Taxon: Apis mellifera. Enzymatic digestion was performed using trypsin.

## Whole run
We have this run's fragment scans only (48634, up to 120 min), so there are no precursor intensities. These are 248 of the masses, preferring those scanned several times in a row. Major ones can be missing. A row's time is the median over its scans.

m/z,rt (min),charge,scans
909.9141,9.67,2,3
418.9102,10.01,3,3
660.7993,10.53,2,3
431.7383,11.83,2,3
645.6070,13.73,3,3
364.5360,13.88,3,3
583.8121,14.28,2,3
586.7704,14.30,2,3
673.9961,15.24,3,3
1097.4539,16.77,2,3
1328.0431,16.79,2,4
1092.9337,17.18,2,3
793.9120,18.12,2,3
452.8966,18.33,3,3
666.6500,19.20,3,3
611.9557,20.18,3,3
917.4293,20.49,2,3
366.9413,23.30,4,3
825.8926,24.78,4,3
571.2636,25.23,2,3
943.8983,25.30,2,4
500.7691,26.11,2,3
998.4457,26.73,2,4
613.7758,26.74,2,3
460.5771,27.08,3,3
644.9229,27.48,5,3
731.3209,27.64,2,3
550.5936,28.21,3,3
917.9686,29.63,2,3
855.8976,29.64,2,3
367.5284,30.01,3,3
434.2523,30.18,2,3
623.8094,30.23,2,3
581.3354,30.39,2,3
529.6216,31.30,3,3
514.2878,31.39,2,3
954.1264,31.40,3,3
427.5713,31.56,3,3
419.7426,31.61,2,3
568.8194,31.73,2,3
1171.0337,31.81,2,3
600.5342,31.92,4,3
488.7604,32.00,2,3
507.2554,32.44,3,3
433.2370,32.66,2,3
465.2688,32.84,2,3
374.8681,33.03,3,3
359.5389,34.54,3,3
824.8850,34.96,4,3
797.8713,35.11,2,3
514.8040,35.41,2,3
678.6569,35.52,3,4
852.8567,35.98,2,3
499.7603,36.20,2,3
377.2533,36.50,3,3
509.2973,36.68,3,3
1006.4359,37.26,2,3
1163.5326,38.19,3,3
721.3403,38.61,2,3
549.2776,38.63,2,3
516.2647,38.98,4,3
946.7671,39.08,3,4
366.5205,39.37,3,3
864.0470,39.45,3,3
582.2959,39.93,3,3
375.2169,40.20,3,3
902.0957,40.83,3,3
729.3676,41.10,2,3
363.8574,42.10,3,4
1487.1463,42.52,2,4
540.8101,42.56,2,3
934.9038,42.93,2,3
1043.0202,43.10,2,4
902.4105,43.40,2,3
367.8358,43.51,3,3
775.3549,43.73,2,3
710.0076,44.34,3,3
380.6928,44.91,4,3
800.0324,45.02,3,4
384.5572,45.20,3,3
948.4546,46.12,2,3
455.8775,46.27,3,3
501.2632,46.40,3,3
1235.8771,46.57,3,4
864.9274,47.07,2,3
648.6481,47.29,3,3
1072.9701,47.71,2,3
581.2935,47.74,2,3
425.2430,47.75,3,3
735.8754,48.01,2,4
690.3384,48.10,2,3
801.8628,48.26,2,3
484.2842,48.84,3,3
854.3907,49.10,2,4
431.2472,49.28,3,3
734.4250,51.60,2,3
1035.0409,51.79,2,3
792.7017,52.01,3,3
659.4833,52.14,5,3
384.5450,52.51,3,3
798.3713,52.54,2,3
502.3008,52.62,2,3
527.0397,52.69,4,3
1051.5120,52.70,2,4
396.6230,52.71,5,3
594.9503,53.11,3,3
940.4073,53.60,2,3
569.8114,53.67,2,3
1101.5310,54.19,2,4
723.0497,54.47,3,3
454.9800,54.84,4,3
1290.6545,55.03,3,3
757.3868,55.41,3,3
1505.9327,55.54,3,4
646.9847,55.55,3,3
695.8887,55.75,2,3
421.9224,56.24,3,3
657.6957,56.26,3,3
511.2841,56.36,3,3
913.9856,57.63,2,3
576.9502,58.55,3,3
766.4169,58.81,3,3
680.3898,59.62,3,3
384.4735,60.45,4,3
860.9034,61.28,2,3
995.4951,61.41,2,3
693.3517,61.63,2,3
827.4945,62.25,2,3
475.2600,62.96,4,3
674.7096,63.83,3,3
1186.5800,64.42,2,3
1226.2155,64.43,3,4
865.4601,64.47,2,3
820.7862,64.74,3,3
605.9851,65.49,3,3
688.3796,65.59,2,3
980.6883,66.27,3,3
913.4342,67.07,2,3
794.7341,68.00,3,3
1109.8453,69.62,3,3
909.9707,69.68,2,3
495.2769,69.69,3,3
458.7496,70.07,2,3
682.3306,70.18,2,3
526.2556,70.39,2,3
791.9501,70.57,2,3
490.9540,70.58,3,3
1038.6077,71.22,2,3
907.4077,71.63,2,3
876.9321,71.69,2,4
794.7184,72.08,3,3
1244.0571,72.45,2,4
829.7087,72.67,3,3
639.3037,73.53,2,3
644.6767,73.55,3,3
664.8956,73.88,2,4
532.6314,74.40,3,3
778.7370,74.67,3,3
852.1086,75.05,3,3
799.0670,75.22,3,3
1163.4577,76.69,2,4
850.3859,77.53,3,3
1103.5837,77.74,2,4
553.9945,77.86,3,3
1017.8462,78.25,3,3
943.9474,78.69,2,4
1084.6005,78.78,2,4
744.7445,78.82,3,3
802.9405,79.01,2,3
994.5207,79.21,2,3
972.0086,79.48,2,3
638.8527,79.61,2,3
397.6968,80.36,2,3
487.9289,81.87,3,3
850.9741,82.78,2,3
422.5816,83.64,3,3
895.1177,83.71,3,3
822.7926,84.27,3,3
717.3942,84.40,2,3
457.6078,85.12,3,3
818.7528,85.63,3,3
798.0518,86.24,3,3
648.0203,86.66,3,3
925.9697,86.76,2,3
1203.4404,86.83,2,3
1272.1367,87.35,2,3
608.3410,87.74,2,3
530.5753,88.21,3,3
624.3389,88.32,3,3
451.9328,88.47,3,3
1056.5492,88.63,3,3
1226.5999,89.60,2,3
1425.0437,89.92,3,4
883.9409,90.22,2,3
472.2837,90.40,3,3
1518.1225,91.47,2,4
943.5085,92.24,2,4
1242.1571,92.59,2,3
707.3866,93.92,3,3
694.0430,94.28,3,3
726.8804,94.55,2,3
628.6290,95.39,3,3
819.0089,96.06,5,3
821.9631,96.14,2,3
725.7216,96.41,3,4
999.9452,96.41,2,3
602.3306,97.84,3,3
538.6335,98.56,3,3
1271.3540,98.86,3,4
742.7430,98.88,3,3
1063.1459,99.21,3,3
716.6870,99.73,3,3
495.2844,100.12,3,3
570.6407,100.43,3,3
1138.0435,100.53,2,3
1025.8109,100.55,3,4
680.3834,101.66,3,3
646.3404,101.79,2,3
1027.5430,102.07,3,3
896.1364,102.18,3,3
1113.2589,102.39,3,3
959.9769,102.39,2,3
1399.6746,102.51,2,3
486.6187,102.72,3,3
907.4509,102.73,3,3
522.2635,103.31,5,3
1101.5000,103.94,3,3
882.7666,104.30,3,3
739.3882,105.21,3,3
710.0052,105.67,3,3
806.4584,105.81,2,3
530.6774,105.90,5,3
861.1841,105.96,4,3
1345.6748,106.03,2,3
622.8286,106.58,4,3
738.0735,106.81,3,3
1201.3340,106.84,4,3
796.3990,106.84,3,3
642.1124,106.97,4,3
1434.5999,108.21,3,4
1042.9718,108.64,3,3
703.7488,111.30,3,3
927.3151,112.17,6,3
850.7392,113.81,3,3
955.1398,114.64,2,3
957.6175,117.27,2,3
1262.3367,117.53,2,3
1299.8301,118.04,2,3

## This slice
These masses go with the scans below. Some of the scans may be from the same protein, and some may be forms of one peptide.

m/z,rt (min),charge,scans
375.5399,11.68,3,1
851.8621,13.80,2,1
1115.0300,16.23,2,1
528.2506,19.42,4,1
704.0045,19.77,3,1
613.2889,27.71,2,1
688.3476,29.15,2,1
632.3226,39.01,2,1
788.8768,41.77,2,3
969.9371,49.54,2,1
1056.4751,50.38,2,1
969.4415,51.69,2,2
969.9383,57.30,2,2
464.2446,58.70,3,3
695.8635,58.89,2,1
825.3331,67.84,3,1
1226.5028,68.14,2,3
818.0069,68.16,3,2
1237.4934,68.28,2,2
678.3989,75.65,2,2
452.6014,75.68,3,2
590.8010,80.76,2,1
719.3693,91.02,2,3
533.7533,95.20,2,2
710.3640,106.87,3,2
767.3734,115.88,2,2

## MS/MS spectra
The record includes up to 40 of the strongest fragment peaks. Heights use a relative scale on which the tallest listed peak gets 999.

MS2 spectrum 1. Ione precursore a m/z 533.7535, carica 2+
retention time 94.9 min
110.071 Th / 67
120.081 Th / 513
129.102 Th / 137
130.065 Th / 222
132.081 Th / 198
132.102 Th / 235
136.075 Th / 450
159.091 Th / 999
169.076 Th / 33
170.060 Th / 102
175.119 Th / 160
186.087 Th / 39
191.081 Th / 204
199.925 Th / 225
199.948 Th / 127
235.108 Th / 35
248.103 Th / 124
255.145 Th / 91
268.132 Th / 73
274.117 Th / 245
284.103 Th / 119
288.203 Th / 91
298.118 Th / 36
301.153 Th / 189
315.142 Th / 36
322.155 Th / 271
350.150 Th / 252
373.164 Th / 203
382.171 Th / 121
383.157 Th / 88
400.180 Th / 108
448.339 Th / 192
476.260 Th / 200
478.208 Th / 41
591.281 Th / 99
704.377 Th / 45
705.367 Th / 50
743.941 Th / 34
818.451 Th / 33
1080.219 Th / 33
Interpreted peaks: no ion series assigned
Putative peptide: no peptide assigned

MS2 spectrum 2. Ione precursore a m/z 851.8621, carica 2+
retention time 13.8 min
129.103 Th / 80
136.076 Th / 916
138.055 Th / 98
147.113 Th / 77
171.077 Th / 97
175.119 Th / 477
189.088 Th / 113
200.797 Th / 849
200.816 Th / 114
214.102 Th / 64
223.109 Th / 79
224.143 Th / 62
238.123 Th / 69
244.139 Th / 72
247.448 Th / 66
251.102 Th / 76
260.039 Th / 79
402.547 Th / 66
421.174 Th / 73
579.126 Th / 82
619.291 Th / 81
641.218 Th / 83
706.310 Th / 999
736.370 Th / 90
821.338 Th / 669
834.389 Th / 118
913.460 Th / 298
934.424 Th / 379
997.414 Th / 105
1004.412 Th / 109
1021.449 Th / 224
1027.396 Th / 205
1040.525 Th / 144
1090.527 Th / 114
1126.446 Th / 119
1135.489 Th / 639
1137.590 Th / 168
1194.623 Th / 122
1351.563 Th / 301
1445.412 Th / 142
Interpreted peaks:
| m/z | ion |
|---|---|
| 175.12 | y1 +R |
| 619.29 | y5 |
| 706.31 | y6 +S |
| 821.34 | y7 +D |
| 934.42 | y8 +L |
| 1021.45 | y9 +S |
| 1135.49 | y10 +N |
| 1351.56 | y12 +SE |
| 189.09 | b2 +TS |
| 997.41 | b9 |
| 1004.41 | y9-NH3 |
| 171.08 | b2-H2O |
| 421.17 | b4-H2O |
| 223.11 | internal-SY-CO |
| 251.10 | internal-SY |
| 136.08 | imm Y |
Putative peptide: TSYSENSLDSSNQDR
Confidence: 99%
Other candidates: n/a
From: Stromal interaction molecule homolog isoform X1 (411739, A0A7M7R8H4)

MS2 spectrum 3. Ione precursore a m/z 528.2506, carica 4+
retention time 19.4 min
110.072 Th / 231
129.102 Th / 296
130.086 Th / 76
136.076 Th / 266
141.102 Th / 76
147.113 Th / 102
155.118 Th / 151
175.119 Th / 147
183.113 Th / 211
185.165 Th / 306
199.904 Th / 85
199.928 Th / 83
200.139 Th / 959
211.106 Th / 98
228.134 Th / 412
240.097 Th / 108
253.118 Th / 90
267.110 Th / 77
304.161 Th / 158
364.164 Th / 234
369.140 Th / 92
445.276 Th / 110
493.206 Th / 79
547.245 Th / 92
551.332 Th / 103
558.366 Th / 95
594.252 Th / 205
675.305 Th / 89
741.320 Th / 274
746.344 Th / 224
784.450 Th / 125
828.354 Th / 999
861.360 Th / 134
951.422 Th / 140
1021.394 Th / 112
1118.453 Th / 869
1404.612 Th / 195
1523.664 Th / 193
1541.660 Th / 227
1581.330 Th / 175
Interpreted peaks:
| m/z | ion |
|---|---|
| 175.12 | y1 +R |
| 304.16 | y2 +E |
| 547.25 | y4 +NE |
| 675.31 | y5 +Q |
| 746.34 | y6 +A |
| 861.36 | y7 +D |
| 1021.39 | y8 +C[+57.0215] |
| 1118.45 | y9 +P |
| 1404.61 | y12 +TGK |
| 1541.66 | y13 +H |
| 1523.66 | y13-H2O |
| 185.17 | a2 |
| 110.07 | imm H |
Putative peptide: VINIEHTGKPC[+57.0215]DAQNEER
Confidence: 90%
Other candidates: n/a
From: Protein lethal(2)essential for life (724405, A0A7M7GIR4)

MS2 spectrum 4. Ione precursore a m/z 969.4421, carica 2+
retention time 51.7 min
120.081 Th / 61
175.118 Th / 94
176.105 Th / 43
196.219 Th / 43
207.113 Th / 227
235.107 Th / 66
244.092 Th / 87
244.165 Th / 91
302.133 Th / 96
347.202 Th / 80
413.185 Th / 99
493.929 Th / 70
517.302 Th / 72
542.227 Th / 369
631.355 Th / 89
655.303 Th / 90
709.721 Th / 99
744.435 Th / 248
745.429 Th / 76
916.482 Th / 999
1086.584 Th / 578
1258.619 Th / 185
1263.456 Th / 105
Interpreted peaks:
| m/z | ion |
|---|---|
| 175.12 | y1 +R |
| 347.20 | y3 +TA |
| 517.30 | y5 +GI |
| 631.36 | y6 +N |
| 744.44 | y7 +L |
| 916.48 | y9 +GD |
| 1086.58 | y11 +GI |
| 1258.62 | y13 +GD |
| 235.11 | b2 +SF |
| 207.11 | a2 |
| 244.09 | internal-QD |
| 120.08 | imm F |
Putative peptide: SFQDSDGDGIGDLNGITAR
Confidence: 99%
Other candidates: n/a
From: alpha-glucosidase (hbg2, A0A8U0WQC4)

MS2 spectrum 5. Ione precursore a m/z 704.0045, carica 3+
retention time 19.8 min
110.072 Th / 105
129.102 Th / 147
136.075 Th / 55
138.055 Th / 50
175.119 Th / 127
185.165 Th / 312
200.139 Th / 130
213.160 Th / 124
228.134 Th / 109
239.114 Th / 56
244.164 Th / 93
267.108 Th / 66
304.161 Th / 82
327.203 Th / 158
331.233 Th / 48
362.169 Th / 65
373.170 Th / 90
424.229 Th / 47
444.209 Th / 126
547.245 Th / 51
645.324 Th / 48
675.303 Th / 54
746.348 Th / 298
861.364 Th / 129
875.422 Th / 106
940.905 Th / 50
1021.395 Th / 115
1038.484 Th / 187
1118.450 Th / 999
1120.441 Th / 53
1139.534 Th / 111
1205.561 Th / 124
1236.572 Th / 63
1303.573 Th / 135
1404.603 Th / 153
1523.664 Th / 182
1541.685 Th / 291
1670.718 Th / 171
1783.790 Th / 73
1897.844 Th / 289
The same neutral mass as scan 3, in a different charge state and at about the same time. Recurring here: that scan's y4, y5, y6, y7, y8, y9, y12 and y13.
Interpreted peaks:
| m/z | ion |
|---|---|
| 175.12 | y1 +R |
| 304.16 | y2 +E |
| 547.25 | y4 +NE |
| 675.30 | y5 +Q |
| 746.35 | y6 +A |
| 861.36 | y7 +D |
| 1021.40 | y8 +C[+57.0215] |
| 1118.45 | y9 +P |
| 1303.57 | y11 +GK |
| 1404.60 | y12 +T |
| 1541.69 | y13 +H |
| 1670.72 | y14 +E |
| 1783.79 | y15 +I |
| 1897.84 | y16 +N |
| 213.16 | b2 +VI |
| 327.20 | b3 +N |
| 1523.66 | y13-H2O |
| 940.91 | y16-NH3 2+ |
| 185.17 | a2 |
| 200.14 | internal-IN-CO |
| 228.13 | internal-IN |
| 239.11 | internal-HT |
| 267.11 | internal-EH |
| 424.23 | internal-HTGK |
| 110.07 | imm H |
Putative peptide: VINIEHTGKPC[+57.0215]DAQNEER
Confidence: 99%
Other candidates: n/a
From: Protein lethal(2)essential for life (724405, A0A7M7GIR4)

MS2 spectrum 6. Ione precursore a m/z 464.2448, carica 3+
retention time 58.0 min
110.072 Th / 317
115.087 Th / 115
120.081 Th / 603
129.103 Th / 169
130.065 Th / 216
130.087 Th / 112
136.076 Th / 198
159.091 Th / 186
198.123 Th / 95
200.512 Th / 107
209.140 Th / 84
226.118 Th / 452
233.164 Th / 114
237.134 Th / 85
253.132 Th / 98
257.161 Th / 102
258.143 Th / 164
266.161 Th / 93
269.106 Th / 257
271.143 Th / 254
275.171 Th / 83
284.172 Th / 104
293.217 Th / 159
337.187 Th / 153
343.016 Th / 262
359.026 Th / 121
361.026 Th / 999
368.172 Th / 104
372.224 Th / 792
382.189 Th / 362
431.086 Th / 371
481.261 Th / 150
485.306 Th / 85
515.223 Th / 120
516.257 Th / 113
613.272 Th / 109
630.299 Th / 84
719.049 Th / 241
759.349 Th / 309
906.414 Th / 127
Interpreted peaks:
| m/z | ion |
|---|---|
| 275.17 | y2 +QK |
| 372.22 | y3 +P |
| 485.31 | y4 +L |
| 382.19 | b3 +IMH |
| 481.26 | b4 +V |
| 759.35 | b6 +YD |
| 906.41 | b7 +F |
| 129.10 | y1-H2O |
| 130.09 | y1-NH3 |
| 257.16 | y2-H2O |
| 258.14 | y2-NH3 |
| 368.17 | internal-MHV |
| 515.22 | internal-HVYD |
| 110.07 | imm H |
| 120.08 | imm F |
| 136.08 | imm Y |
Putative peptide: IMHVYDFLPQK
Confidence: 99%
Other candidates: n/a
From: Protein lethal(2)essential for life (724405, A0A7M7GIR4)

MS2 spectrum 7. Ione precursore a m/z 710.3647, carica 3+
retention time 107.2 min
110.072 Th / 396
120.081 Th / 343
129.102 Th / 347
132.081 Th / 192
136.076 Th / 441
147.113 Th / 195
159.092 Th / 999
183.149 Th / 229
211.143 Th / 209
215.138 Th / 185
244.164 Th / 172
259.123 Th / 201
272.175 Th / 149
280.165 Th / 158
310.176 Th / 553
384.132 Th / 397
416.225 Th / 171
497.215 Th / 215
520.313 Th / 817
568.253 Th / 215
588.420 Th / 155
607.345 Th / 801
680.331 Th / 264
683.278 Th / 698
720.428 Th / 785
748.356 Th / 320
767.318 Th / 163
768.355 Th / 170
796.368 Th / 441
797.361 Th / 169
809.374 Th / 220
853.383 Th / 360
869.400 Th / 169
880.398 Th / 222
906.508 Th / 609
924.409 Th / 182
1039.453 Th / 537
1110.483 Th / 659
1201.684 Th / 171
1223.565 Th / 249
Interpreted peaks:
| m/z | ion |
|---|---|
| 147.11 | y1 +K |
| 310.18 | y2 +Y |
| 520.31 | y4 +PI |
| 607.35 | y5 +S |
| 720.43 | y6 +L |
| 906.51 | y7 +W |
| 384.13 | b3 +MDH |
| 497.22 | b4 +I |
| 568.25 | b5 +A |
| 683.28 | b6 +D |
| 796.37 | b7 +I |
| 853.38 | b8 +G |
| 924.41 | b9 +A |
| 1039.45 | b10 +D |
| 1110.48 | b11 +A |
| 1223.57 | b12 +L |
| 129.10 | y1-H2O |
| 183.15 | internal-PI-CO |
| 211.14 | internal-PI |
| 110.07 | imm H |
| 136.08 | imm Y |
| 159.09 | imm W |
Putative peptide: MDHIADIGADALWLSPIYK
Confidence: 99%
Other candidates: n/a
From: alpha-glucosidase (hbg2, A0A8U0WQC4)

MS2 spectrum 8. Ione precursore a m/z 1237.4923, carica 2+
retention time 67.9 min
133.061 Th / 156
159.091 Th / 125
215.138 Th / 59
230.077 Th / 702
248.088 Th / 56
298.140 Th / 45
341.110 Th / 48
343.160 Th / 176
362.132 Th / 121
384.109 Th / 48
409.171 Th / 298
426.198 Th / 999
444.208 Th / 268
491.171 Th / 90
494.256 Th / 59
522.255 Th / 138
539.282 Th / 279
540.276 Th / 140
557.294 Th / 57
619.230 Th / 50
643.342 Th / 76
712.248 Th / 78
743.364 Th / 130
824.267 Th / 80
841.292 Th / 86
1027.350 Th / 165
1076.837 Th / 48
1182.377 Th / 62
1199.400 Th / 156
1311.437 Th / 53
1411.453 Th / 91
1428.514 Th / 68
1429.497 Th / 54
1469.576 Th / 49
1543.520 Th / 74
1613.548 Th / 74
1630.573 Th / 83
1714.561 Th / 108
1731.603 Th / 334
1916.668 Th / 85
Interpreted peaks:
| m/z | ion |
|---|---|
| 133.06 | y1 +N |
| 248.09 | y2 +D |
| 362.13 | y4 +GG |
| 491.17 | y5 +E |
| 619.23 | y6 +Q |
| 841.29 | y8 +E[+21.9819]A |
| 1027.35 | y10 +AD |
| 1199.40 | y12 +GD |
| 1428.51 | y14 +TQ |
| 1543.52 | y15 +D |
| 1630.57 | y16 +S |
| 1731.60 | y17 +T |
| 230.08 | b2 +DN |
| 343.16 | b3 +L |
| 444.21 | b4 +T |
| 557.29 | b5 +L |
| 743.36 | b6 +W |
| 824.27 | y8-NH3 |
| 1182.38 | y12-NH3 |
| 1613.55 | y16-NH3 |
| 1714.56 | y17-NH3 |
| 426.20 | b4-H2O |
| 539.28 | b5-H2O |
| 540.28 | b5-NH3 |
| 215.14 | internal-LT |
| 159.09 | imm W |
Putative peptide: DNLTLWTSDTQGDADEAQEGGDN, carrying a sodium ion in place of a proton (+21.982 Da) at an undetermined site
Confidence: 90%
Other candidates: n/a
From: 14-3-3 protein zeta (LOC102655329, A0A7M7GTZ8)

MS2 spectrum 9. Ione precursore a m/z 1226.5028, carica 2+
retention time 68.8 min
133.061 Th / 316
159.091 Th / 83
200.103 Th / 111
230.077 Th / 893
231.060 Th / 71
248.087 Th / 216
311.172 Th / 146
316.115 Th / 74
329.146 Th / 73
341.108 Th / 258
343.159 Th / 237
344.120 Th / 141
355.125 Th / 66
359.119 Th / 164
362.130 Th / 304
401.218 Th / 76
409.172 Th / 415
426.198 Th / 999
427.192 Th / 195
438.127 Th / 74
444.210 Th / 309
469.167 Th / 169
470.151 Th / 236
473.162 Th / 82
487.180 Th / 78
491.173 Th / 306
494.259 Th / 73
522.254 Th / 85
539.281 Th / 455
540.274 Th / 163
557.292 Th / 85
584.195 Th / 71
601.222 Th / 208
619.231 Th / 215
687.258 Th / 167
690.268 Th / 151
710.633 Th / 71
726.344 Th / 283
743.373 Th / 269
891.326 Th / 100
Relative to scan 8, the neutral mass is about 21.98 Da lighter. Shared peaks include scan 8's b4, b5, b6, y1, y2, y4, y5 and y6.
Interpreted peaks:
| m/z | ion |
|---|---|
| 133.06 | y1 +N |
| 248.09 | y2 +D |
| 362.13 | y4 +GG |
| 491.17 | y5 +E |
| 619.23 | y6 +Q |
| 690.27 | y7 +A |
| 230.08 | b2 +DN |
| 343.16 | b3 +L |
| 444.21 | b4 +T |
| 557.29 | b5 +L |
| 743.37 | b6 +W |
| 231.06 | y2-NH3 |
| 344.12 | y4-H2O |
| 473.16 | y5-H2O |
| 601.22 | y6-H2O |
| 426.20 | b4-H2O |
| 539.28 | b5-H2O |
| 726.34 | b6-NH3 |
| 200.10 | internal-AQ |
| 316.12 | internal-ADE |
| 329.15 | internal-EAQ |
| 359.12 | internal-GDAD |
| 401.22 | internal-TLW |
| 159.09 | imm W |
Putative peptide: DNLTLWTSDTQGDADEAQEGGDN
Confidence: 99%
Other candidates: n/a
From: 14-3-3 protein zeta (LOC102655329, A0A7M7GTZ8)

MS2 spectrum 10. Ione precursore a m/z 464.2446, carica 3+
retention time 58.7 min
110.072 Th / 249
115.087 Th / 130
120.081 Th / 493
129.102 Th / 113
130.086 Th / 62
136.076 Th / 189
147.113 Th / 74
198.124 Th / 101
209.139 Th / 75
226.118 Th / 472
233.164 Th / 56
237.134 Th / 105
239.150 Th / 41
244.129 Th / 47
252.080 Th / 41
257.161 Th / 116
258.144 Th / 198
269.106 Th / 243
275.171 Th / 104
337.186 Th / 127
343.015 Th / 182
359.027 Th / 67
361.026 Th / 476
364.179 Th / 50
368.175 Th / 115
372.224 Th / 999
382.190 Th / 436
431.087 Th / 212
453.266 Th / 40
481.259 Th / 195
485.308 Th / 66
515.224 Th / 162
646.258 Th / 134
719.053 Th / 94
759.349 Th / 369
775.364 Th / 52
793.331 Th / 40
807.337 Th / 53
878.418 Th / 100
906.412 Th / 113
Same precursor as scan 6. The peaks in common include that scan's b3, b4, b6, b7, y2, y3 and y4.
Interpreted peaks:
| m/z | ion |
|---|---|
| 147.11 | y1 +K |
| 275.17 | y2 +Q |
| 372.22 | y3 +P |
| 485.31 | y4 +L |
| 337.19 | y8 3+ |
| 382.19 | b3 +IMH |
| 481.26 | b4 +V |
| 759.35 | b6 +YD |
| 906.41 | b7 +F |
| 129.10 | y1-H2O |
| 130.09 | y1-NH3 |
| 257.16 | y2-H2O |
| 258.14 | y2-NH3 |
| 364.18 | b3-H2O |
| 453.27 | a4 |
| 878.42 | a7 |
| 198.12 | internal-PQ-CO |
| 209.14 | internal-HV-CO |
| 226.12 | internal-PQ |
| 237.13 | internal-HV |
| 269.11 | internal-MH |
| 368.18 | internal-MHV |
| 515.22 | internal-HVYD |
| 110.07 | imm H |
| 120.08 | imm F |
| 136.08 | imm Y |
Putative peptide: IMHVYDFLPQK
Confidence: 99%
Other candidates: n/a
From: Protein lethal(2)essential for life (724405, A0A7M7GIR4)

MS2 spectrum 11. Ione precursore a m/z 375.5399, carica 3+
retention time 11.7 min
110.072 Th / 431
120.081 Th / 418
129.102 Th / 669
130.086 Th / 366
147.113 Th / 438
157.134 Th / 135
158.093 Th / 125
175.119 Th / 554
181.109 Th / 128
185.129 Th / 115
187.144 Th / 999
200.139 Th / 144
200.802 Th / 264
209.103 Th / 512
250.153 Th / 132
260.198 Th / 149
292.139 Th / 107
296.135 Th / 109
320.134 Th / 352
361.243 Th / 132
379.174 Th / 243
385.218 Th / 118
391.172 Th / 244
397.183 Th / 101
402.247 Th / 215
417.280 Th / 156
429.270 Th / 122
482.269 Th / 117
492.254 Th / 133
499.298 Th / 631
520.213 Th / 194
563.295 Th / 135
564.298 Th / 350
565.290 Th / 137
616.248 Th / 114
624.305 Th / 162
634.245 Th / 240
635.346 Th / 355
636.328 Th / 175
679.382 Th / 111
Interpreted peaks:
| m/z | ion |
|---|---|
| 175.12 | y1 +R |
| 402.25 | y3 +NL |
| 499.30 | y4 +P |
| 250.15 | y4 2+ |
| 209.10 | b2 +AH |
| 296.14 | b3 +S |
| 397.18 | b4 +T |
| 624.31 | b6 +IN |
| 158.09 | y1-NH3 |
| 385.22 | y3-NH3 |
| 482.27 | y4-NH3 |
| 379.17 | b4-H2O |
| 492.25 | b5-H2O |
| 181.11 | a2 |
| 110.07 | imm H |
Putative peptide: AHSTINPNLR selected as M+2
Confidence: 99%
Other candidates: n/a
From: Protein lethal(2)essential for life (724405, A0A7M7GIR4)

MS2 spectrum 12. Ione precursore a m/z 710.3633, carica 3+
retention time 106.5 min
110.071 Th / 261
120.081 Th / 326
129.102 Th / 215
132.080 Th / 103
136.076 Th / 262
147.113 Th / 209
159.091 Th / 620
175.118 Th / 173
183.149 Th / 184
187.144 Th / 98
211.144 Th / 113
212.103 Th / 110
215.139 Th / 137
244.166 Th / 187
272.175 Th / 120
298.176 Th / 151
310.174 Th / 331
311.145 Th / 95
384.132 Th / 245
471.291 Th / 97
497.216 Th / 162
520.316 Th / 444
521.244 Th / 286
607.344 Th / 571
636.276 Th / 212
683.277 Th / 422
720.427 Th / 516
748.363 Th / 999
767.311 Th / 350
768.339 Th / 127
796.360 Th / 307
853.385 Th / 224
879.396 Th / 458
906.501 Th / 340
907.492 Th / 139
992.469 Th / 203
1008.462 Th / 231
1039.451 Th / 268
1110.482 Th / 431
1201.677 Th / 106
Same precursor as scan 7. Recurring here: scan 7's b10, b11, y1, y2, y4, y5, y6 and y7.
Interpreted peaks:
| m/z | ion |
|---|---|
| 147.11 | y1 +K |
| 310.17 | y2 +Y |
| 520.32 | y4 +PI |
| 607.34 | y5 +S |
| 720.43 | y6 +L |
| 906.50 | y7 +W |
| 384.13 | b3 +MDH |
| 497.22 | b4 +I |
| 683.28 | b6 +AD |
| 796.36 | b7 +I |
| 853.39 | b8 +G |
| 1039.45 | b10 +AD |
| 1110.48 | b11 +A |
| 129.10 | y1-H2O |
| 183.15 | internal-PI-CO |
| 211.14 | internal-PI |
| 298.18 | internal-LSP |
| 110.07 | imm H |
| 136.08 | imm Y |
| 159.09 | imm W |
Putative peptide: MDHIADIGADALWLSPIYK
Confidence: 99%
Other candidates: n/a
From: alpha-glucosidase (hbg2, A0A8U0WQC4)

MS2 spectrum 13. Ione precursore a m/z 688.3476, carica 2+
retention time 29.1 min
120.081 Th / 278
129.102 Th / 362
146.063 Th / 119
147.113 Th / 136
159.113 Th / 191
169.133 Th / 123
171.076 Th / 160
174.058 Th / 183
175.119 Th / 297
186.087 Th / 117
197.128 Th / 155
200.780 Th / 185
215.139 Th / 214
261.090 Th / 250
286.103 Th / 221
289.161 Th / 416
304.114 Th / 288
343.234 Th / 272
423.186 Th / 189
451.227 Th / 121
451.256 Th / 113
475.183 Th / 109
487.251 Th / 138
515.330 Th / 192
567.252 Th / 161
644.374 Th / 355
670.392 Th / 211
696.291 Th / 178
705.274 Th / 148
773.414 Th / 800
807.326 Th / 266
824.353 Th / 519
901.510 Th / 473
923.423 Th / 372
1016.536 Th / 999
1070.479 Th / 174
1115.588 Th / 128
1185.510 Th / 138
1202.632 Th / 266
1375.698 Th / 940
Interpreted peaks:
| m/z | ion |
|---|---|
| 175.12 | y1 +R |
| 515.33 | y4 +LVQ |
| 644.37 | y5 +E |
| 773.41 | y6 +E |
| 901.51 | y7 +K |
| 451.26 | y7 2+ |
| 1016.54 | y8 +D |
| 1202.63 | y10 +SV |
| 174.06 | b1 +[+42.0106]-M |
| 261.09 | b2 +S |
| 475.18 | b4 +VD |
| 146.06 | a1 |
Putative peptide: [+42.0106]-MSVDKEELVQR
Confidence: 99%
Other candidates: n/a
From: 14-3-3 protein zeta (LOC102655329, A0A7M7GTZ8)
Further peaks fit a co-eluting peptide: STDFVQEYDGGR, charge 2, m/z 687.30; its peaks: y3 289.16, b3 304.11, y5 567.25, y6 696.29, y7 824.35, y8 923.42, y10 1185.51

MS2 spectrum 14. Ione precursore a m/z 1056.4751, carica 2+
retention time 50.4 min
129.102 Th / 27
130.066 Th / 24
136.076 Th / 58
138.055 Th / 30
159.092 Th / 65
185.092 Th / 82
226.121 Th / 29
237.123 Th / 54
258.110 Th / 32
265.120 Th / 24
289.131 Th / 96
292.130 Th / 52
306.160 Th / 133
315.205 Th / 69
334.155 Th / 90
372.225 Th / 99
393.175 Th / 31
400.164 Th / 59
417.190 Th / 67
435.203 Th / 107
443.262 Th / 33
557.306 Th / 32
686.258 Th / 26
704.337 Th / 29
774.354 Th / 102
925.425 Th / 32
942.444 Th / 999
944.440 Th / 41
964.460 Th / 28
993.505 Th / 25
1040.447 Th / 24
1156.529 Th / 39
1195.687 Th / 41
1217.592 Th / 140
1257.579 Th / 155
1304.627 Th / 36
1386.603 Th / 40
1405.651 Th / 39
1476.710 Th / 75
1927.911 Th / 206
Interpreted peaks:
| m/z | ion |
|---|---|
| 315.21 | y3 +PAK |
| 372.23 | y4 +G |
| 443.26 | y5 +A |
| 557.31 | y6 +N |
| 774.35 | y8 +GC[+57.0215] |
| 942.44 | y10 +PA |
| 1156.53 | y12 +VD |
| 1257.58 | y13 +T |
| 334.16 | b2 +WF |
| 435.20 | b3 +T |
| 129.10 | y1-H2O |
| 925.43 | y10-NH3 |
| 1040.45 | y11-NH3 |
| 417.19 | b3-H2O |
| 306.16 | a2 |
| 226.12 | internal-PAG |
| 237.12 | internal-TY-CO |
| 258.11 | internal-QE |
| 265.12 | internal-TY |
| 292.13 | internal-YQ |
| 393.18 | internal-TYQ |
| 136.08 | imm Y |
| 159.09 | imm W |
Putative peptide: WFTYQETVDPAGC[+57.0215]NAGPAK
Confidence: 99%
Other candidates: n/a
From: alpha-glucosidase (hbg2, A0A8U0WQC4)

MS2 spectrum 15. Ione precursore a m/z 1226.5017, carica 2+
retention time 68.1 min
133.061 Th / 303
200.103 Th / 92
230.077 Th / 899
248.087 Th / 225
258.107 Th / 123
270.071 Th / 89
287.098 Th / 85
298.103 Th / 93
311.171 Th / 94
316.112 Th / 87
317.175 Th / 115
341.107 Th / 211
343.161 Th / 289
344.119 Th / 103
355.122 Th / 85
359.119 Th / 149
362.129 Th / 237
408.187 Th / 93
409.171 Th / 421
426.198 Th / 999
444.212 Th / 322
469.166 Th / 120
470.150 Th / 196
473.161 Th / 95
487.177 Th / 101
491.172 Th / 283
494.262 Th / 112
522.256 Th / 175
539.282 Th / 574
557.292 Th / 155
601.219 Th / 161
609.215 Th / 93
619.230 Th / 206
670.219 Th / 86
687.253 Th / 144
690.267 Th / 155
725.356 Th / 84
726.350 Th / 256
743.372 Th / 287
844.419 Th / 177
Same precursor as scan 9. Shared peaks include that scan's b5, b6, y1, y2, y4, y5, y6 and y7.
Interpreted peaks:
| m/z | ion |
|---|---|
| 133.06 | y1 +N |
| 248.09 | y2 +D |
| 362.13 | y4 +GG |
| 491.17 | y5 +E |
| 619.23 | y6 +Q |
| 690.27 | y7 +A |
| 230.08 | b2 +DN |
| 343.16 | b3 +L |
| 444.21 | b4 +T |
| 557.29 | b5 +L |
| 743.37 | b6 +W |
| 844.42 | b7 +T |
| 287.10 | y3-H2O |
| 344.12 | y4-H2O |
| 473.16 | y5-H2O |
| 601.22 | y6-H2O |
| 426.20 | b4-H2O |
| 539.28 | b5-H2O |
| 725.36 | b6-H2O |
| 726.35 | b6-NH3 |
| 200.10 | internal-AQ |
| 258.11 | internal-QE |
| 298.10 | internal-ADE-H2O |
| 316.11 | internal-ADE |
| 359.12 | internal-GDAD |
Putative peptide: DNLTLWTSDTQGDADEAQEGGDN
Confidence: 99%
Other candidates: n/a
From: 14-3-3 protein zeta (LOC102655329, A0A7M7GTZ8)

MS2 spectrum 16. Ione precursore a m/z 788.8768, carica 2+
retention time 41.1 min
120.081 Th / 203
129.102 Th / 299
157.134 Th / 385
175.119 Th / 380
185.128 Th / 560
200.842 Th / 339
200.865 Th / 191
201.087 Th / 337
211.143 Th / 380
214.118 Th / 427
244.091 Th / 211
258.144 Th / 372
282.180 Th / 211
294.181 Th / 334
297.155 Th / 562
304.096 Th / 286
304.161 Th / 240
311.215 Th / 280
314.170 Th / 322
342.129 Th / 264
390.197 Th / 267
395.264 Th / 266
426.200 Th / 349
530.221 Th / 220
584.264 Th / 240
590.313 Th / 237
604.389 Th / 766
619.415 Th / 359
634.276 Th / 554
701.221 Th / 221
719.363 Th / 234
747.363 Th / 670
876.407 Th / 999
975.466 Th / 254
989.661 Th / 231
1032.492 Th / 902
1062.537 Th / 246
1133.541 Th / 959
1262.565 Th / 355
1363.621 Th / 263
Interpreted peaks:
| m/z | ion |
|---|---|
| 175.12 | y1 +R |
| 304.16 | y2 +E |
| 634.28 | y5 +SNE |
| 747.36 | y6 +L |
| 876.41 | y7 +E |
| 975.47 | y8 +V |
| 1032.49 | y9 +G |
| 1133.54 | y10 +T |
| 1262.57 | y11 +E |
| 1363.62 | y12 +T |
| 214.12 | b2 +[+43.0058]-AV |
| 530.22 | y4-NH3 |
| 297.16 | b3-H2O |
| 426.20 | b4-H2O |
| 584.26 | b6-H2O |
| 244.09 | internal-NE |
| 258.14 | internal-TGV |
Putative peptide: [+43.0058]-AVTETGVELSNEER
Confidence: 85%
Other candidates: n/a
From: 14-3-3 protein zeta (LOC102655329, A0A7M7GTZ8)

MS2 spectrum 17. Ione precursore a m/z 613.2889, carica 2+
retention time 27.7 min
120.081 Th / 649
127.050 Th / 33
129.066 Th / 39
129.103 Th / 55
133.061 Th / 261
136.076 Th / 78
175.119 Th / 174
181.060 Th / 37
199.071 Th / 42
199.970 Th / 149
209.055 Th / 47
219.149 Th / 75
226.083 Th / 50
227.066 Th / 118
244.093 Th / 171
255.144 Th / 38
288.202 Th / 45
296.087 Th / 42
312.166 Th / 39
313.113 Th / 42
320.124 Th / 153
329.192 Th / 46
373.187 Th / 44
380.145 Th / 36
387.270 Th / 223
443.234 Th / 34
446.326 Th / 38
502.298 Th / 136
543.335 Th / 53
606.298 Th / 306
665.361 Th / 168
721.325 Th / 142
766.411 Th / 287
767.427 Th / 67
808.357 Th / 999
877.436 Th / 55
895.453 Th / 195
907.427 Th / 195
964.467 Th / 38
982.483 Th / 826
Interpreted peaks:
| m/z | ion |
|---|---|
| 175.12 | y1 +R |
| 288.20 | y2 +L |
| 387.27 | y3 +V |
| 502.30 | y4 +D |
| 665.36 | y5 +Y |
| 766.41 | y6 +T |
| 895.45 | y7 +E |
| 982.48 | y8 +S |
| 244.09 | b2 +DQ |
| 877.44 | y7-H2O |
| 964.47 | y8-H2O |
| 226.08 | b2-H2O |
| 227.07 | b2-NH3 |
| 313.11 | b3-H2O |
| 380.15 | internal-TYD |
| 136.08 | imm Y |
Putative peptide: DQSETYDVLR
Confidence: 99%
Other candidates: n/a
From: alpha-glucosidase (hbg2, A0A8U0WQC4)
Further peaks fit a co-eluting peptide: GDFVSDYNGPR, charge 2, m/z 613.78; its peaks: b3 320.12, y3 329.19, y4 443.23, y5 606.30, y6 721.33, y7 808.36, y8 907.43

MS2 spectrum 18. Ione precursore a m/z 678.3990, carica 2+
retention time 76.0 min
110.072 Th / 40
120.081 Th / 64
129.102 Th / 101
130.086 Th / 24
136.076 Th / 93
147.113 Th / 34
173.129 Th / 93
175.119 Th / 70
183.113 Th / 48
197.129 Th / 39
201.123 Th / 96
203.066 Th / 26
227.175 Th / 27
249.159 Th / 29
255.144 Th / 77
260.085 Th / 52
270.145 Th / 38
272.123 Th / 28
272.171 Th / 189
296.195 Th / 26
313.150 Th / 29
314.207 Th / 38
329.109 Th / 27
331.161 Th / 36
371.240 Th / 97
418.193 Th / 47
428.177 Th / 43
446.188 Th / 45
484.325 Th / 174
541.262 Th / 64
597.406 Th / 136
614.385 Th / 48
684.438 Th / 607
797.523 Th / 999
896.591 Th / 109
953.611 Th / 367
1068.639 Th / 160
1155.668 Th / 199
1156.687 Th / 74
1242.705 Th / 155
Interpreted peaks:
| m/z | ion |
|---|---|
| 175.12 | y1 +R |
| 272.17 | y2 +P |
| 371.24 | y3 +V |
| 484.33 | y4 +I |
| 597.41 | y5 +I |
| 684.44 | y6 +S |
| 797.52 | y7 +L |
| 896.59 | y8 +V |
| 953.61 | y9 +G |
| 1068.64 | y10 +D |
| 1155.67 | y11 +S |
| 1242.71 | y12 +S |
| 201.12 | b2 +LS |
| 255.14 | y2-NH3 |
| 183.11 | b2-H2O |
| 270.15 | b3-H2O |
| 541.26 | b6-H2O |
| 173.13 | a2 |
| 197.13 | internal-VP |
| 203.07 | internal-SD |
| 227.18 | internal-II |
| 260.09 | internal-SDG |
| 272.12 | internal-DGV |
| 296.20 | internal-LSI-H2O |
| 314.21 | internal-LSI |
Putative peptide: LSSDGVLSIIVPR
Confidence: 99%
Other candidates: n/a
From: Protein lethal(2)essential for life (724405, A0A7M7GIR4)

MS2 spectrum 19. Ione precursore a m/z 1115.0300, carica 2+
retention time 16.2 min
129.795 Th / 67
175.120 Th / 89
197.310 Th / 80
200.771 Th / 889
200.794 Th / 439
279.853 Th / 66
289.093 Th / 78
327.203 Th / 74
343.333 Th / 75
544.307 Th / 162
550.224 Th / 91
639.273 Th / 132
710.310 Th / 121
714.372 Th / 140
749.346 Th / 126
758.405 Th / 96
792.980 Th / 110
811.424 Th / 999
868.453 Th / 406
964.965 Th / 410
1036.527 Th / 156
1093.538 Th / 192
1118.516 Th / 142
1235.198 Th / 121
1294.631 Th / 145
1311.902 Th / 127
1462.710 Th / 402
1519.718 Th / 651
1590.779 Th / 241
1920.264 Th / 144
Interpreted peaks: no ion series assigned
Putative peptide: not identified

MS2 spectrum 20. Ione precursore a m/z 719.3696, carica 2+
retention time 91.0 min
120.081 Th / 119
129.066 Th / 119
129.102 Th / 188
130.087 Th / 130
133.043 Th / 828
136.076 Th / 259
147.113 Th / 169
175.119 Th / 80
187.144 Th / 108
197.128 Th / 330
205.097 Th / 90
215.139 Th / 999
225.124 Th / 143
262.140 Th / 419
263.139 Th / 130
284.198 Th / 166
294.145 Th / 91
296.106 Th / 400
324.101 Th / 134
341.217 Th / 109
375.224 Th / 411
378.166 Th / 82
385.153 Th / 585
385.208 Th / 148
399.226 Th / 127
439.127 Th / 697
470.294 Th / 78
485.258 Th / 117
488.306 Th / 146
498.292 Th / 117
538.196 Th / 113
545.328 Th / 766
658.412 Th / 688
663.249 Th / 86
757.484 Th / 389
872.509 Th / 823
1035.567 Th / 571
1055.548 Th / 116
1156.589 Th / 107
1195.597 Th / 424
Interpreted peaks:
| m/z | ion |
|---|---|
| 147.11 | y1 +K |
| 262.14 | y2 +D |
| 375.22 | y3 +L |
| 488.31 | y4 +L |
| 545.33 | y5 +G |
| 658.41 | y6 +L |
| 757.48 | y7 +V |
| 872.51 | y8 +D |
| 1035.57 | y9 +Y |
| 1195.60 | y10 +C[+57.0215] |
| 129.10 | y1-H2O |
| 130.09 | y1-NH3 |
| 470.29 | y4-H2O |
| 225.12 | b2-H2O |
| 385.15 | b3-H2O |
| 663.25 | b5-H2O |
| 215.14 | a2 |
| 284.20 | internal-LGL |
| 296.11 | internal-C[+57.0215]Y-CO |
| 324.10 | internal-C[+57.0215]Y |
| 378.17 | internal-YDV |
| 385.21 | internal-DVLG |
| 399.23 | internal-GLLD |
| 439.13 | internal-C[+57.0215]YD |
| 538.20 | internal-C[+57.0215]YDV |
| 133.04 | imm C(cam) |
| 136.08 | imm Y |
Putative peptide: EIC[+57.0215]YDVLGLLDK
Confidence: 99%
Other candidates: n/a
From: 14-3-3 protein zeta (LOC102655329, A0A7M7GTZ8)

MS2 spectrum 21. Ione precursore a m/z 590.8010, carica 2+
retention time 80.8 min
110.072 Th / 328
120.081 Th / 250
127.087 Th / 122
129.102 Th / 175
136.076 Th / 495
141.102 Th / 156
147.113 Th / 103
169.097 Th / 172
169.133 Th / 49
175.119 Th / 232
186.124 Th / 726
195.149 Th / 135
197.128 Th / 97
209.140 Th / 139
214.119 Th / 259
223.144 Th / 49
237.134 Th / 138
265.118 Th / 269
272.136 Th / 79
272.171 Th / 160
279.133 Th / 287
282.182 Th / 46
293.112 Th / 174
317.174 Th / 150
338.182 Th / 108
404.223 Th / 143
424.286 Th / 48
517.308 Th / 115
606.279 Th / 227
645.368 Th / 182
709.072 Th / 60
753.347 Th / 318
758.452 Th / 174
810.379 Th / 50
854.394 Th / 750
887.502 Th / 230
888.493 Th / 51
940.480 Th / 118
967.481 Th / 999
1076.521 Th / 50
Interpreted peaks:
| m/z | ion |
|---|---|
| 175.12 | y1 +R |
| 606.28 | y4 +WMN |
| 753.35 | y5 +F |
| 854.39 | y6 +T |
| 967.48 | y7 +L |
| 214.12 | b2 +NV |
| 272.14 | y2-NH3 |
| 186.12 | a2 |
| 120.08 | imm F |
Putative peptide: NVLTFWMNR
Confidence: 99%
Other candidates: n/a
From: alpha-glucosidase (hbg2, A0A8U0WQC4)

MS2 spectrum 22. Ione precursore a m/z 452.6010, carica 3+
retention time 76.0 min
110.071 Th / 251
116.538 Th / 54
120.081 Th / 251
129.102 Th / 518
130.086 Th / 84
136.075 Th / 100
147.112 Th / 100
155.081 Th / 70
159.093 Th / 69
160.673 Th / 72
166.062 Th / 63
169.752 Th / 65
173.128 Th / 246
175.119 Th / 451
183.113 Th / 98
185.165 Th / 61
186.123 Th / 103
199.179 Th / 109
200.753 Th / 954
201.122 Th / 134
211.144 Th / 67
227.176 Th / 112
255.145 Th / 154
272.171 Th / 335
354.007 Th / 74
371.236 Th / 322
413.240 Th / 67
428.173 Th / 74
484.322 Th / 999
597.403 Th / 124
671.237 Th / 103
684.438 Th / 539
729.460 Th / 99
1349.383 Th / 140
Same neutral mass as scan 18, at another charge and at about the same time. Shared peaks include that scan's b2, y1, y2, y3, y4, y5 and y6.
Interpreted peaks:
| m/z | ion |
|---|---|
| 175.12 | y1 +R |
| 272.17 | y2 +P |
| 371.24 | y3 +V |
| 186.12 | y3 2+ |
| 484.32 | y4 +I |
| 597.40 | y5 +I |
| 684.44 | y6 +S |
| 201.12 | b2 +LS |
| 255.15 | y2-NH3 |
| 183.11 | b2-H2O |
| 173.13 | a2 |
| 199.18 | internal-II-CO |
| 227.18 | internal-II |
Putative peptide: LSSDGVLSIIVPR
Confidence: 99%
Other candidates: n/a
From: Protein lethal(2)essential for life (724405, A0A7M7GIR4)

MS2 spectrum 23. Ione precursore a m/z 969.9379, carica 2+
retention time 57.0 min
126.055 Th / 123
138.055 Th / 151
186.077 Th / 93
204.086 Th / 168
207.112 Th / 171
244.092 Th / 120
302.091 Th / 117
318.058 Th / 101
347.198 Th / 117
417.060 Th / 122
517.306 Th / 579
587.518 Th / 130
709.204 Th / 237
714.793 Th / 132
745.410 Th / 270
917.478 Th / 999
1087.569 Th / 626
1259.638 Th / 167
Relative to scan 4, the neutral mass is about 0.99 Da heavier. The peaks in common include scan 4's y3 and y5. Shifted by that mass: scan 4's y7 to 745.41, y9 to 917.48, y11 to 1087.57, y13 to 1259.64.
Interpreted peaks:
| m/z | ion |
|---|---|
| 347.20 | y3 +TAR |
| 517.31 | y5 +GI |
| 745.41 | y7 +LN[+0.9840] |
| 917.48 | y9 +GD |
| 1087.57 | y11 +GI |
| 1259.64 | y13 +GD |
| 207.11 | a2 |
| 244.09 | internal-QD |
Putative peptide: SFQDSDGDGIGDLN[+0.9840]GITAR
Confidence: 90%
Other candidates: n/a
From: alpha-glucosidase (hbg2, A0A8U0WQC4)

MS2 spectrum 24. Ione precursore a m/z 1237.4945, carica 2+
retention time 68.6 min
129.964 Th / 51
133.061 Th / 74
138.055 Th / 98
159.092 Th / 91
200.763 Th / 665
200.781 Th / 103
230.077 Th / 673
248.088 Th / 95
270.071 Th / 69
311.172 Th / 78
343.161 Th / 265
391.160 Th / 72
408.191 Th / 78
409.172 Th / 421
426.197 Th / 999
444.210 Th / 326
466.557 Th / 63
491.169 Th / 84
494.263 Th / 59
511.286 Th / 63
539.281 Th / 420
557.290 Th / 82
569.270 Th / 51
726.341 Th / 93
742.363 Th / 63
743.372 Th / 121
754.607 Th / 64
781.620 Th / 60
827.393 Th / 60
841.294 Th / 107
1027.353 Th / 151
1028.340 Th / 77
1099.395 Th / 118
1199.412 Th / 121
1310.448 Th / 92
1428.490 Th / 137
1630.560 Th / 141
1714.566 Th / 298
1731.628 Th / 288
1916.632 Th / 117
Same precursor as scan 8. The peaks in common include scan 8's y2, y5, y8, y10, y12, y14, y16 and y17.
Interpreted peaks:
| m/z | ion |
|---|---|
| 133.06 | y1 +N |
| 248.09 | y2 +D |
| 491.17 | y5 +EGG |
| 841.29 | y8 +E[+21.9819]AQ |
| 1027.35 | y10 +AD |
| 1199.41 | y12 +GD |
| 1428.49 | y14 +TQ |
| 1630.56 | y16 +SD |
| 1731.63 | y17 +T |
| 230.08 | b2 +DN |
| 343.16 | b3 +L |
| 444.21 | b4 +T |
| 557.29 | b5 +L |
| 743.37 | b6 +W |
| 1310.45 | y13-NH3 |
| 1714.57 | y17-NH3 |
| 426.20 | b4-H2O |
| 539.28 | b5-H2O |
| 726.34 | b6-NH3 |
| 827.39 | b7-NH3 |
| 159.09 | imm W |
Putative peptide: DNLTLWTSDTQGDADEAQEGGDN and a sodium ion in place of a proton (+21.982 Da), position not fixed by the fragments
Confidence: 90%
Other candidates: n/a
From: 14-3-3 protein zeta (LOC102655329, A0A7M7GTZ8)

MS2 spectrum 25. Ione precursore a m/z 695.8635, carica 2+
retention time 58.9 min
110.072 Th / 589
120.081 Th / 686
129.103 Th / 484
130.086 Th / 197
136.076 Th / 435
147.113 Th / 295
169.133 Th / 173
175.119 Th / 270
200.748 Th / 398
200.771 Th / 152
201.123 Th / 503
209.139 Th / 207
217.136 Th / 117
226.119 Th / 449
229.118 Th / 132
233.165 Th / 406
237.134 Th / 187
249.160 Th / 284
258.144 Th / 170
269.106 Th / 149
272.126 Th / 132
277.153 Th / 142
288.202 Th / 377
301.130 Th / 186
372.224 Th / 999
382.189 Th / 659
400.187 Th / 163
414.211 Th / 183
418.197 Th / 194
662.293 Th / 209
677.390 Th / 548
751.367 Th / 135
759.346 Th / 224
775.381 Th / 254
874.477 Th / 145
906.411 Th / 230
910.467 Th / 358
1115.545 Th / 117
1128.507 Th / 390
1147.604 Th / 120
The same neutral mass as scan 6, at another charge. Recurring here: that scan's b3, b6, b7 and y3.
Interpreted peaks:
| m/z | ion |
|---|---|
| 147.11 | y1 +K |
| 372.22 | y3 +PQ |
| 910.47 | y7 |
| 382.19 | b3 +IMH |
| 759.35 | b6 +VYD |
| 906.41 | b7 +F |
| 129.10 | y1-H2O |
| 130.09 | y1-NH3 |
| 258.14 | y2-NH3 |
| 217.14 | a2 |
| 209.14 | internal-HV-CO |
| 226.12 | internal-PQ |
| 237.13 | internal-HV |
| 269.11 | internal-MH |
| 110.07 | imm H |
| 120.08 | imm F |
| 136.08 | imm Y |
Putative peptide: IMHVYDFLPQK
Confidence: 99%
Other candidates: n/a
From: Protein lethal(2)essential for life (724405, A0A7M7GIR4)

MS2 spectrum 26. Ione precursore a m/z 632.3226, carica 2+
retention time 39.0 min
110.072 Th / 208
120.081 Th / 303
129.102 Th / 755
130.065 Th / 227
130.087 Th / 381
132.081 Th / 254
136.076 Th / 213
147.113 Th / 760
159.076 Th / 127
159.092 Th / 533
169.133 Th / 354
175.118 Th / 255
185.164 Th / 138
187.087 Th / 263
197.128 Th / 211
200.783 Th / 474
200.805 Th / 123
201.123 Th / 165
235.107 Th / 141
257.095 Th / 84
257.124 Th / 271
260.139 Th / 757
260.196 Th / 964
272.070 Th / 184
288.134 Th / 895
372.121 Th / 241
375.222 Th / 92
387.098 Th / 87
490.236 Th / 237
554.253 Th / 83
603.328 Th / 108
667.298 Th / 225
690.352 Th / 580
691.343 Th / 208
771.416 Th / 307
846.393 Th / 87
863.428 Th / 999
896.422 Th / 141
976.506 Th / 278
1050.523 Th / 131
Interpreted peaks:
| m/z | ion |
|---|---|
| 147.11 | y1 +K |
| 667.30 | y5 |
| 863.43 | y7 +PV |
| 976.51 | y8 +L |
| 288.13 | b2 +TW |
| 129.10 | y1-H2O |
| 130.09 | y1-NH3 |
| 846.39 | y7-NH3 |
| 260.14 | a2 |
| 554.25 | internal-PVNEN |
| 136.08 | imm Y |
| 159.09 | imm W |
Putative peptide: TWLPVNENYK
Confidence: 90%
Other candidates: n/a
From: alpha-glucosidase (hbg2, A0A8U0WQC4)

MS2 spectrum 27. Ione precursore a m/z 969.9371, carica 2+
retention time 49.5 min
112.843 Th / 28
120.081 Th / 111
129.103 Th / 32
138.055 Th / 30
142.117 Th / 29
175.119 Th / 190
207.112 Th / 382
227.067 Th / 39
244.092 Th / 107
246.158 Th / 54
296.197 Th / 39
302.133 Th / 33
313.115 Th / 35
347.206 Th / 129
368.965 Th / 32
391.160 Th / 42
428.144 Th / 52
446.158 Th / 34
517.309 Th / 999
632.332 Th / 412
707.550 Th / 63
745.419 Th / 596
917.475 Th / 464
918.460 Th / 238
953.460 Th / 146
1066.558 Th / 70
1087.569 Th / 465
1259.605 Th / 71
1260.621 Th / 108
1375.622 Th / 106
Same precursor as scan 23, but 7 min earlier. Shared peaks include that scan's y3, y5, y7, y9 and y11.
Interpreted peaks:
| m/z | ion |
|---|---|
| 175.12 | y1 +R |
| 246.16 | y2 +A |
| 347.21 | y3 +T |
| 517.31 | y5 +GI |
| 632.33 | y6 +N[+0.9840] |
| 745.42 | y7 +L |
| 917.48 | y9 +GD |
| 1087.57 | y11 +GI |
| 1259.61 | y13 +GD |
| 207.11 | a2 |
| 244.09 | internal-QD |
| 391.16 | internal-FQD |
| 120.08 | imm F |
Putative peptide: SFQDSDGDGIGDLN[+0.9840]GITAR
Confidence: 99%
Other candidates: n/a
From: alpha-glucosidase (hbg2, A0A8U0WQC4)

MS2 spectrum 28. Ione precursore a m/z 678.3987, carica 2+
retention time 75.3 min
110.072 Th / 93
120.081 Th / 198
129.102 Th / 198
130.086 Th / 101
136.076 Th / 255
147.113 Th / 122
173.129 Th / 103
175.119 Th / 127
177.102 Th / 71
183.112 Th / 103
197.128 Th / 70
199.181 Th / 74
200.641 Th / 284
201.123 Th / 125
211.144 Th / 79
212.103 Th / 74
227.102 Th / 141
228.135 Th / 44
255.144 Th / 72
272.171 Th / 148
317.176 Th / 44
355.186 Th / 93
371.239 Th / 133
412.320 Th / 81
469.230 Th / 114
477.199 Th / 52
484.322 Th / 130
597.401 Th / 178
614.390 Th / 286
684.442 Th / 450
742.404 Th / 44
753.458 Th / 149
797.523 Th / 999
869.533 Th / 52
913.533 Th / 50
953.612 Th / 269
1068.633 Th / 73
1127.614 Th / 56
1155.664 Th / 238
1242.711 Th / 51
Same precursor as scan 18. The peaks in common include scan 18's y4, y5, y6, y7, y9, y10, y11 and y12.
Interpreted peaks:
| m/z | ion |
|---|---|
| 175.12 | y1 +R |
| 272.17 | y2 +P |
| 371.24 | y3 +V |
| 484.32 | y4 +I |
| 597.40 | y5 +I |
| 684.44 | y6 +S |
| 797.52 | y7 +L |
| 953.61 | y9 +GV |
| 1068.63 | y10 +D |
| 1155.66 | y11 +S |
| 1242.71 | y12 +S |
| 201.12 | b2 +LS |
| 255.14 | y2-NH3 |
| 183.11 | b2-H2O |
| 173.13 | a2 |
| 197.13 | internal-VP |
Putative peptide: LSSDGVLSIIVPR
Confidence: 99%
Other candidates: n/a
From: Protein lethal(2)essential for life (724405, A0A7M7GIR4)

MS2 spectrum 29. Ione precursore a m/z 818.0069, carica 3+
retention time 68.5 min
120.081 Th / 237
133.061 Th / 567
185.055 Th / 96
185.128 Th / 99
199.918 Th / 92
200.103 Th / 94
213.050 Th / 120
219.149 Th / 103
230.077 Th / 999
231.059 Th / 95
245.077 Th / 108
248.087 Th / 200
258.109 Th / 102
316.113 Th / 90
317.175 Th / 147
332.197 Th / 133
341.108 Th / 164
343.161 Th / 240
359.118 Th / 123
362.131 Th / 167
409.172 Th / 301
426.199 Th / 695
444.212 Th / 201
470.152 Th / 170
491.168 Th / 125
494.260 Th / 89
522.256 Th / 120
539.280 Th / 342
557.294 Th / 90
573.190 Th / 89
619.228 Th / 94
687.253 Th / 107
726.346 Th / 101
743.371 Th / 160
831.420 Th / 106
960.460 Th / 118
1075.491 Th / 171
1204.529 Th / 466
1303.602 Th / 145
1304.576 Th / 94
The same neutral mass as scan 9, in a different charge state and at about the same time. Shared peaks include that scan's b4, b5, b6, y1, y2, y4, y5 and y6.
Interpreted peaks:
| m/z | ion |
|---|---|
| 133.06 | y1 +N |
| 248.09 | y2 +D |
| 362.13 | y4 +GG |
| 491.17 | y5 +E |
| 619.23 | y6 +Q |
| 230.08 | b2 +DN |
| 343.16 | b3 +L |
| 444.21 | b4 +T |
| 557.29 | b5 +L |
| 743.37 | b6 +W |
| 231.06 | y2-NH3 |
| 213.05 | b2-NH3 |
| 426.20 | b4-H2O |
| 539.28 | b5-H2O |
| 726.35 | b6-NH3 |
| 200.10 | internal-AQ |
| 245.08 | internal-DE |
| 258.11 | internal-QE |
| 316.11 | internal-ADE |
| 359.12 | internal-GDAD |
Putative peptide: DNLTLWTSDTQGDADEAQEGGDN
Confidence: 90%
Other candidates: n/a
From: 14-3-3 protein zeta (LOC102655329, A0A7M7GTZ8)
Further peaks fit a co-eluting peptide: LAFVEDELEVAEDR, charge 2, m/z 817.90; its peaks: b2 185.13, b3 332.20, y7 831.42, y8 960.46, y9 1075.49, y10 1204.53, y11 1303.60

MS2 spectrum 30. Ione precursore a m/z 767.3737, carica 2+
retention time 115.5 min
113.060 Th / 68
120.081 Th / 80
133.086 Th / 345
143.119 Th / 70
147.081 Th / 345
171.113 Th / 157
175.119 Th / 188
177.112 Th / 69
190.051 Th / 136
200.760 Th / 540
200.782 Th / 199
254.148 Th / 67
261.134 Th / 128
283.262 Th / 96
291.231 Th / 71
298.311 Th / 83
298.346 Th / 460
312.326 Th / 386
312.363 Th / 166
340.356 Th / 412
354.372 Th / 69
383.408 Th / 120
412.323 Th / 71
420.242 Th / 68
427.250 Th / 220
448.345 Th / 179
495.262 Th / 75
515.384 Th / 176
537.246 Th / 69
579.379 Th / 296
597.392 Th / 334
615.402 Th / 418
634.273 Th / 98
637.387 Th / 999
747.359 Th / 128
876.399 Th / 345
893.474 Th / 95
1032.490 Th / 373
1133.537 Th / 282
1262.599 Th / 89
Compared with scan 16, the neutral mass is about 43.01 Da lighter. The peaks in common include that scan's y1, y5, y6, y7, y9 and y10. Moved by the same mass: scan 16's b2 to 171.11.
Interpreted peaks:
| m/z | ion |
|---|---|
| 175.12 | y1 +R |
| 634.27 | y5 |
| 747.36 | y6 +L |
| 876.40 | y7 +E |
| 1032.49 | y9 +GV |
| 1133.54 | y10 +T |
| 1262.60 | y11 +E |
| 171.11 | b2 +AV |
| 254.15 | b3-H2O |
| 143.12 | a2 |
Putative peptide: AVTETGVELSNEER
Confidence: 99%
Other candidates: n/a
From: 14-3-3 protein zeta (LOC102655329, A0A7M7GTZ8)

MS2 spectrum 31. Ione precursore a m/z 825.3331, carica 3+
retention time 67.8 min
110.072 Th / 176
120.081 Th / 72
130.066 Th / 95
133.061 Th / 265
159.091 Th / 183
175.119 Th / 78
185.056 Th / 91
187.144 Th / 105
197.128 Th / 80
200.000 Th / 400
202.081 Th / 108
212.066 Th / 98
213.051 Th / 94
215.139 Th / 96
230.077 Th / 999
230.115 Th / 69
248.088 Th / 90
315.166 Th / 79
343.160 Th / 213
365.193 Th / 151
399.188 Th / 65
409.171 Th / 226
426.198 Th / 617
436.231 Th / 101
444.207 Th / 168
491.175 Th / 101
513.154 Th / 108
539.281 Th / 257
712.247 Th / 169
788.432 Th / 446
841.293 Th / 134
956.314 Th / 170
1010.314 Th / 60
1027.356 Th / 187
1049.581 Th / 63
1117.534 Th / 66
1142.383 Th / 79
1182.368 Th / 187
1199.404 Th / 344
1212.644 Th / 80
The same neutral mass as scan 24, at another charge. A modification may sit on another residue here, which would move the fragments between the two sites. Recurring here: scan 24's b2, b3, b4, y1, y2, y8, y10 and y12.
Interpreted peaks:
| m/z | ion |
|---|---|
| 133.06 | y1 +N |
| 248.09 | y2 +D |
| 513.15 | y5 +E[+21.9819]GG |
| 712.25 | y7 +AQ |
| 841.29 | y8 +E |
| 956.31 | y9 +D |
| 1027.36 | y10 +A |
| 1142.38 | y11 +D |
| 1199.40 | y12 +G |
| 230.08 | b2 +DN |
| 343.16 | b3 +L |
| 444.21 | b4 +T |
| 1182.37 | y12-NH3 |
| 212.07 | b2-H2O |
| 213.05 | b2-NH3 |
| 426.20 | b4-H2O |
| 539.28 | b5-H2O |
| 202.08 | a2 |
| 315.17 | a3 |
| 187.14 | internal-LT-CO |
| 197.13 | internal-LT-H2O |
| 215.14 | internal-LT |
| 230.12 | internal-TQ |
| 159.09 | imm W |
Putative peptide: DNLTLWTSDTQGDADEAQEGGDN and a sodium ion in place of a proton (+21.982 Da), position not fixed by the fragments
Confidence: 90%
Other candidates: n/a
From: 14-3-3 protein zeta (LOC102655329, A0A7M7GTZ8)

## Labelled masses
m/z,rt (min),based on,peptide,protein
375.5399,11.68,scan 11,AHSTINPNLR selected as M+2,Protein lethal(2)essential for life (A0A7M7GIR4)
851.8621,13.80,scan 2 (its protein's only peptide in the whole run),TSYSENSLDSSNQDR,Stromal interaction molecule homolog isoform X1 (A0A7M7R8H4) (rests on one peptide)
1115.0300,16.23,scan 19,not assigned,-
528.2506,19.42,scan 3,VINIEHTGKPC[+57.0215]DAQNEER,Protein lethal(2)essential for life (A0A7M7GIR4)
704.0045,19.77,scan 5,VINIEHTGKPC[+57.0215]DAQNEER,Protein lethal(2)essential for life (A0A7M7GIR4)
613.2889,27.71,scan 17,DQSETYDVLR,hbg2
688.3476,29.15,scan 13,[+42.0106]-MSVDKEELVQR,14-3-3 protein zeta (A0A7M7GTZ8)
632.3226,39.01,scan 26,TWLPVNENYK,hbg2
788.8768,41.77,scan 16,[+43.0058]-AVTETGVELSNEER,14-3-3 protein zeta (A0A7M7GTZ8)
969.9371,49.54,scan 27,SFQDSDGDGIGDLN[+0.9840]GITAR,hbg2
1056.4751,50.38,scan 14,WFTYQETVDPAGC[+57.0215]NAGPAK,hbg2
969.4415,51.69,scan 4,SFQDSDGDGIGDLNGITAR,hbg2
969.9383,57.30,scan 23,SFQDSDGDGIGDLN[+0.9840]GITAR,hbg2
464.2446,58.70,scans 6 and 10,IMHVYDFLPQK,Protein lethal(2)essential for life (A0A7M7GIR4)
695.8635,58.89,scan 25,IMHVYDFLPQK,Protein lethal(2)essential for life (A0A7M7GIR4)
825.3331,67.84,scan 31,DNLTLWTSDTQGDADEAQEGGDN with a sodium ion in place of a proton (+21.982 Da) (unlocalised),14-3-3 protein zeta (A0A7M7GTZ8)
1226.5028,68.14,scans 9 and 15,DNLTLWTSDTQGDADEAQEGGDN,14-3-3 protein zeta (A0A7M7GTZ8)
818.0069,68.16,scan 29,DNLTLWTSDTQGDADEAQEGGDN,14-3-3 protein zeta (A0A7M7GTZ8)
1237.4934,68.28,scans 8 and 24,DNLTLWTSDTQGDADEAQEGGDN with a sodium ion in place of a proton (+21.982 Da) (unlocalised),14-3-3 protein zeta (A0A7M7GTZ8)
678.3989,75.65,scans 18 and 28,LSSDGVLSIIVPR,Protein lethal(2)essential for life (A0A7M7GIR4)
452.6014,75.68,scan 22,LSSDGVLSIIVPR,Protein lethal(2)essential for life (A0A7M7GIR4)
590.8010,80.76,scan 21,NVLTFWMNR,hbg2
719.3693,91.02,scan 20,EIC[+57.0215]YDVLGLLDK,14-3-3 protein zeta (A0A7M7GTZ8)
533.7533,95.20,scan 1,not assigned,-
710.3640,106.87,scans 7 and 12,MDHIADIGADALWLSPIYK,hbg2
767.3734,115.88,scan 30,AVTETGVELSNEER,14-3-3 protein zeta (A0A7M7GTZ8)

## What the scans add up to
- Scans 3, 5, 6, 10, 11, 18, 22, 25 and 28: 4 peptides of Protein lethal(2)essential for life (724405, A0A7M7GIR4). These scans cover residues 18-27, 39-49, 145-157 and 168-185 of its 193 residues.
- Scans 4, 7, 12, 14, 17, 21, 23, 26 and 27: 6 peptides of alpha-glucosidase (hbg2, A0A8U0WQC4). These scans cover residues 39-76, 207-215, 260-269, 395-413 and 442-451 of its 580 residues.
- Scans 8, 9, 13, 15, 16, 20, 24, 29, 30 and 31: 4 peptides of 14-3-3 protein zeta (LOC102655329, A0A7M7GTZ8). These scans cover residues 1-11, 30-43, 94-105 and 225-247 of its 247 residues.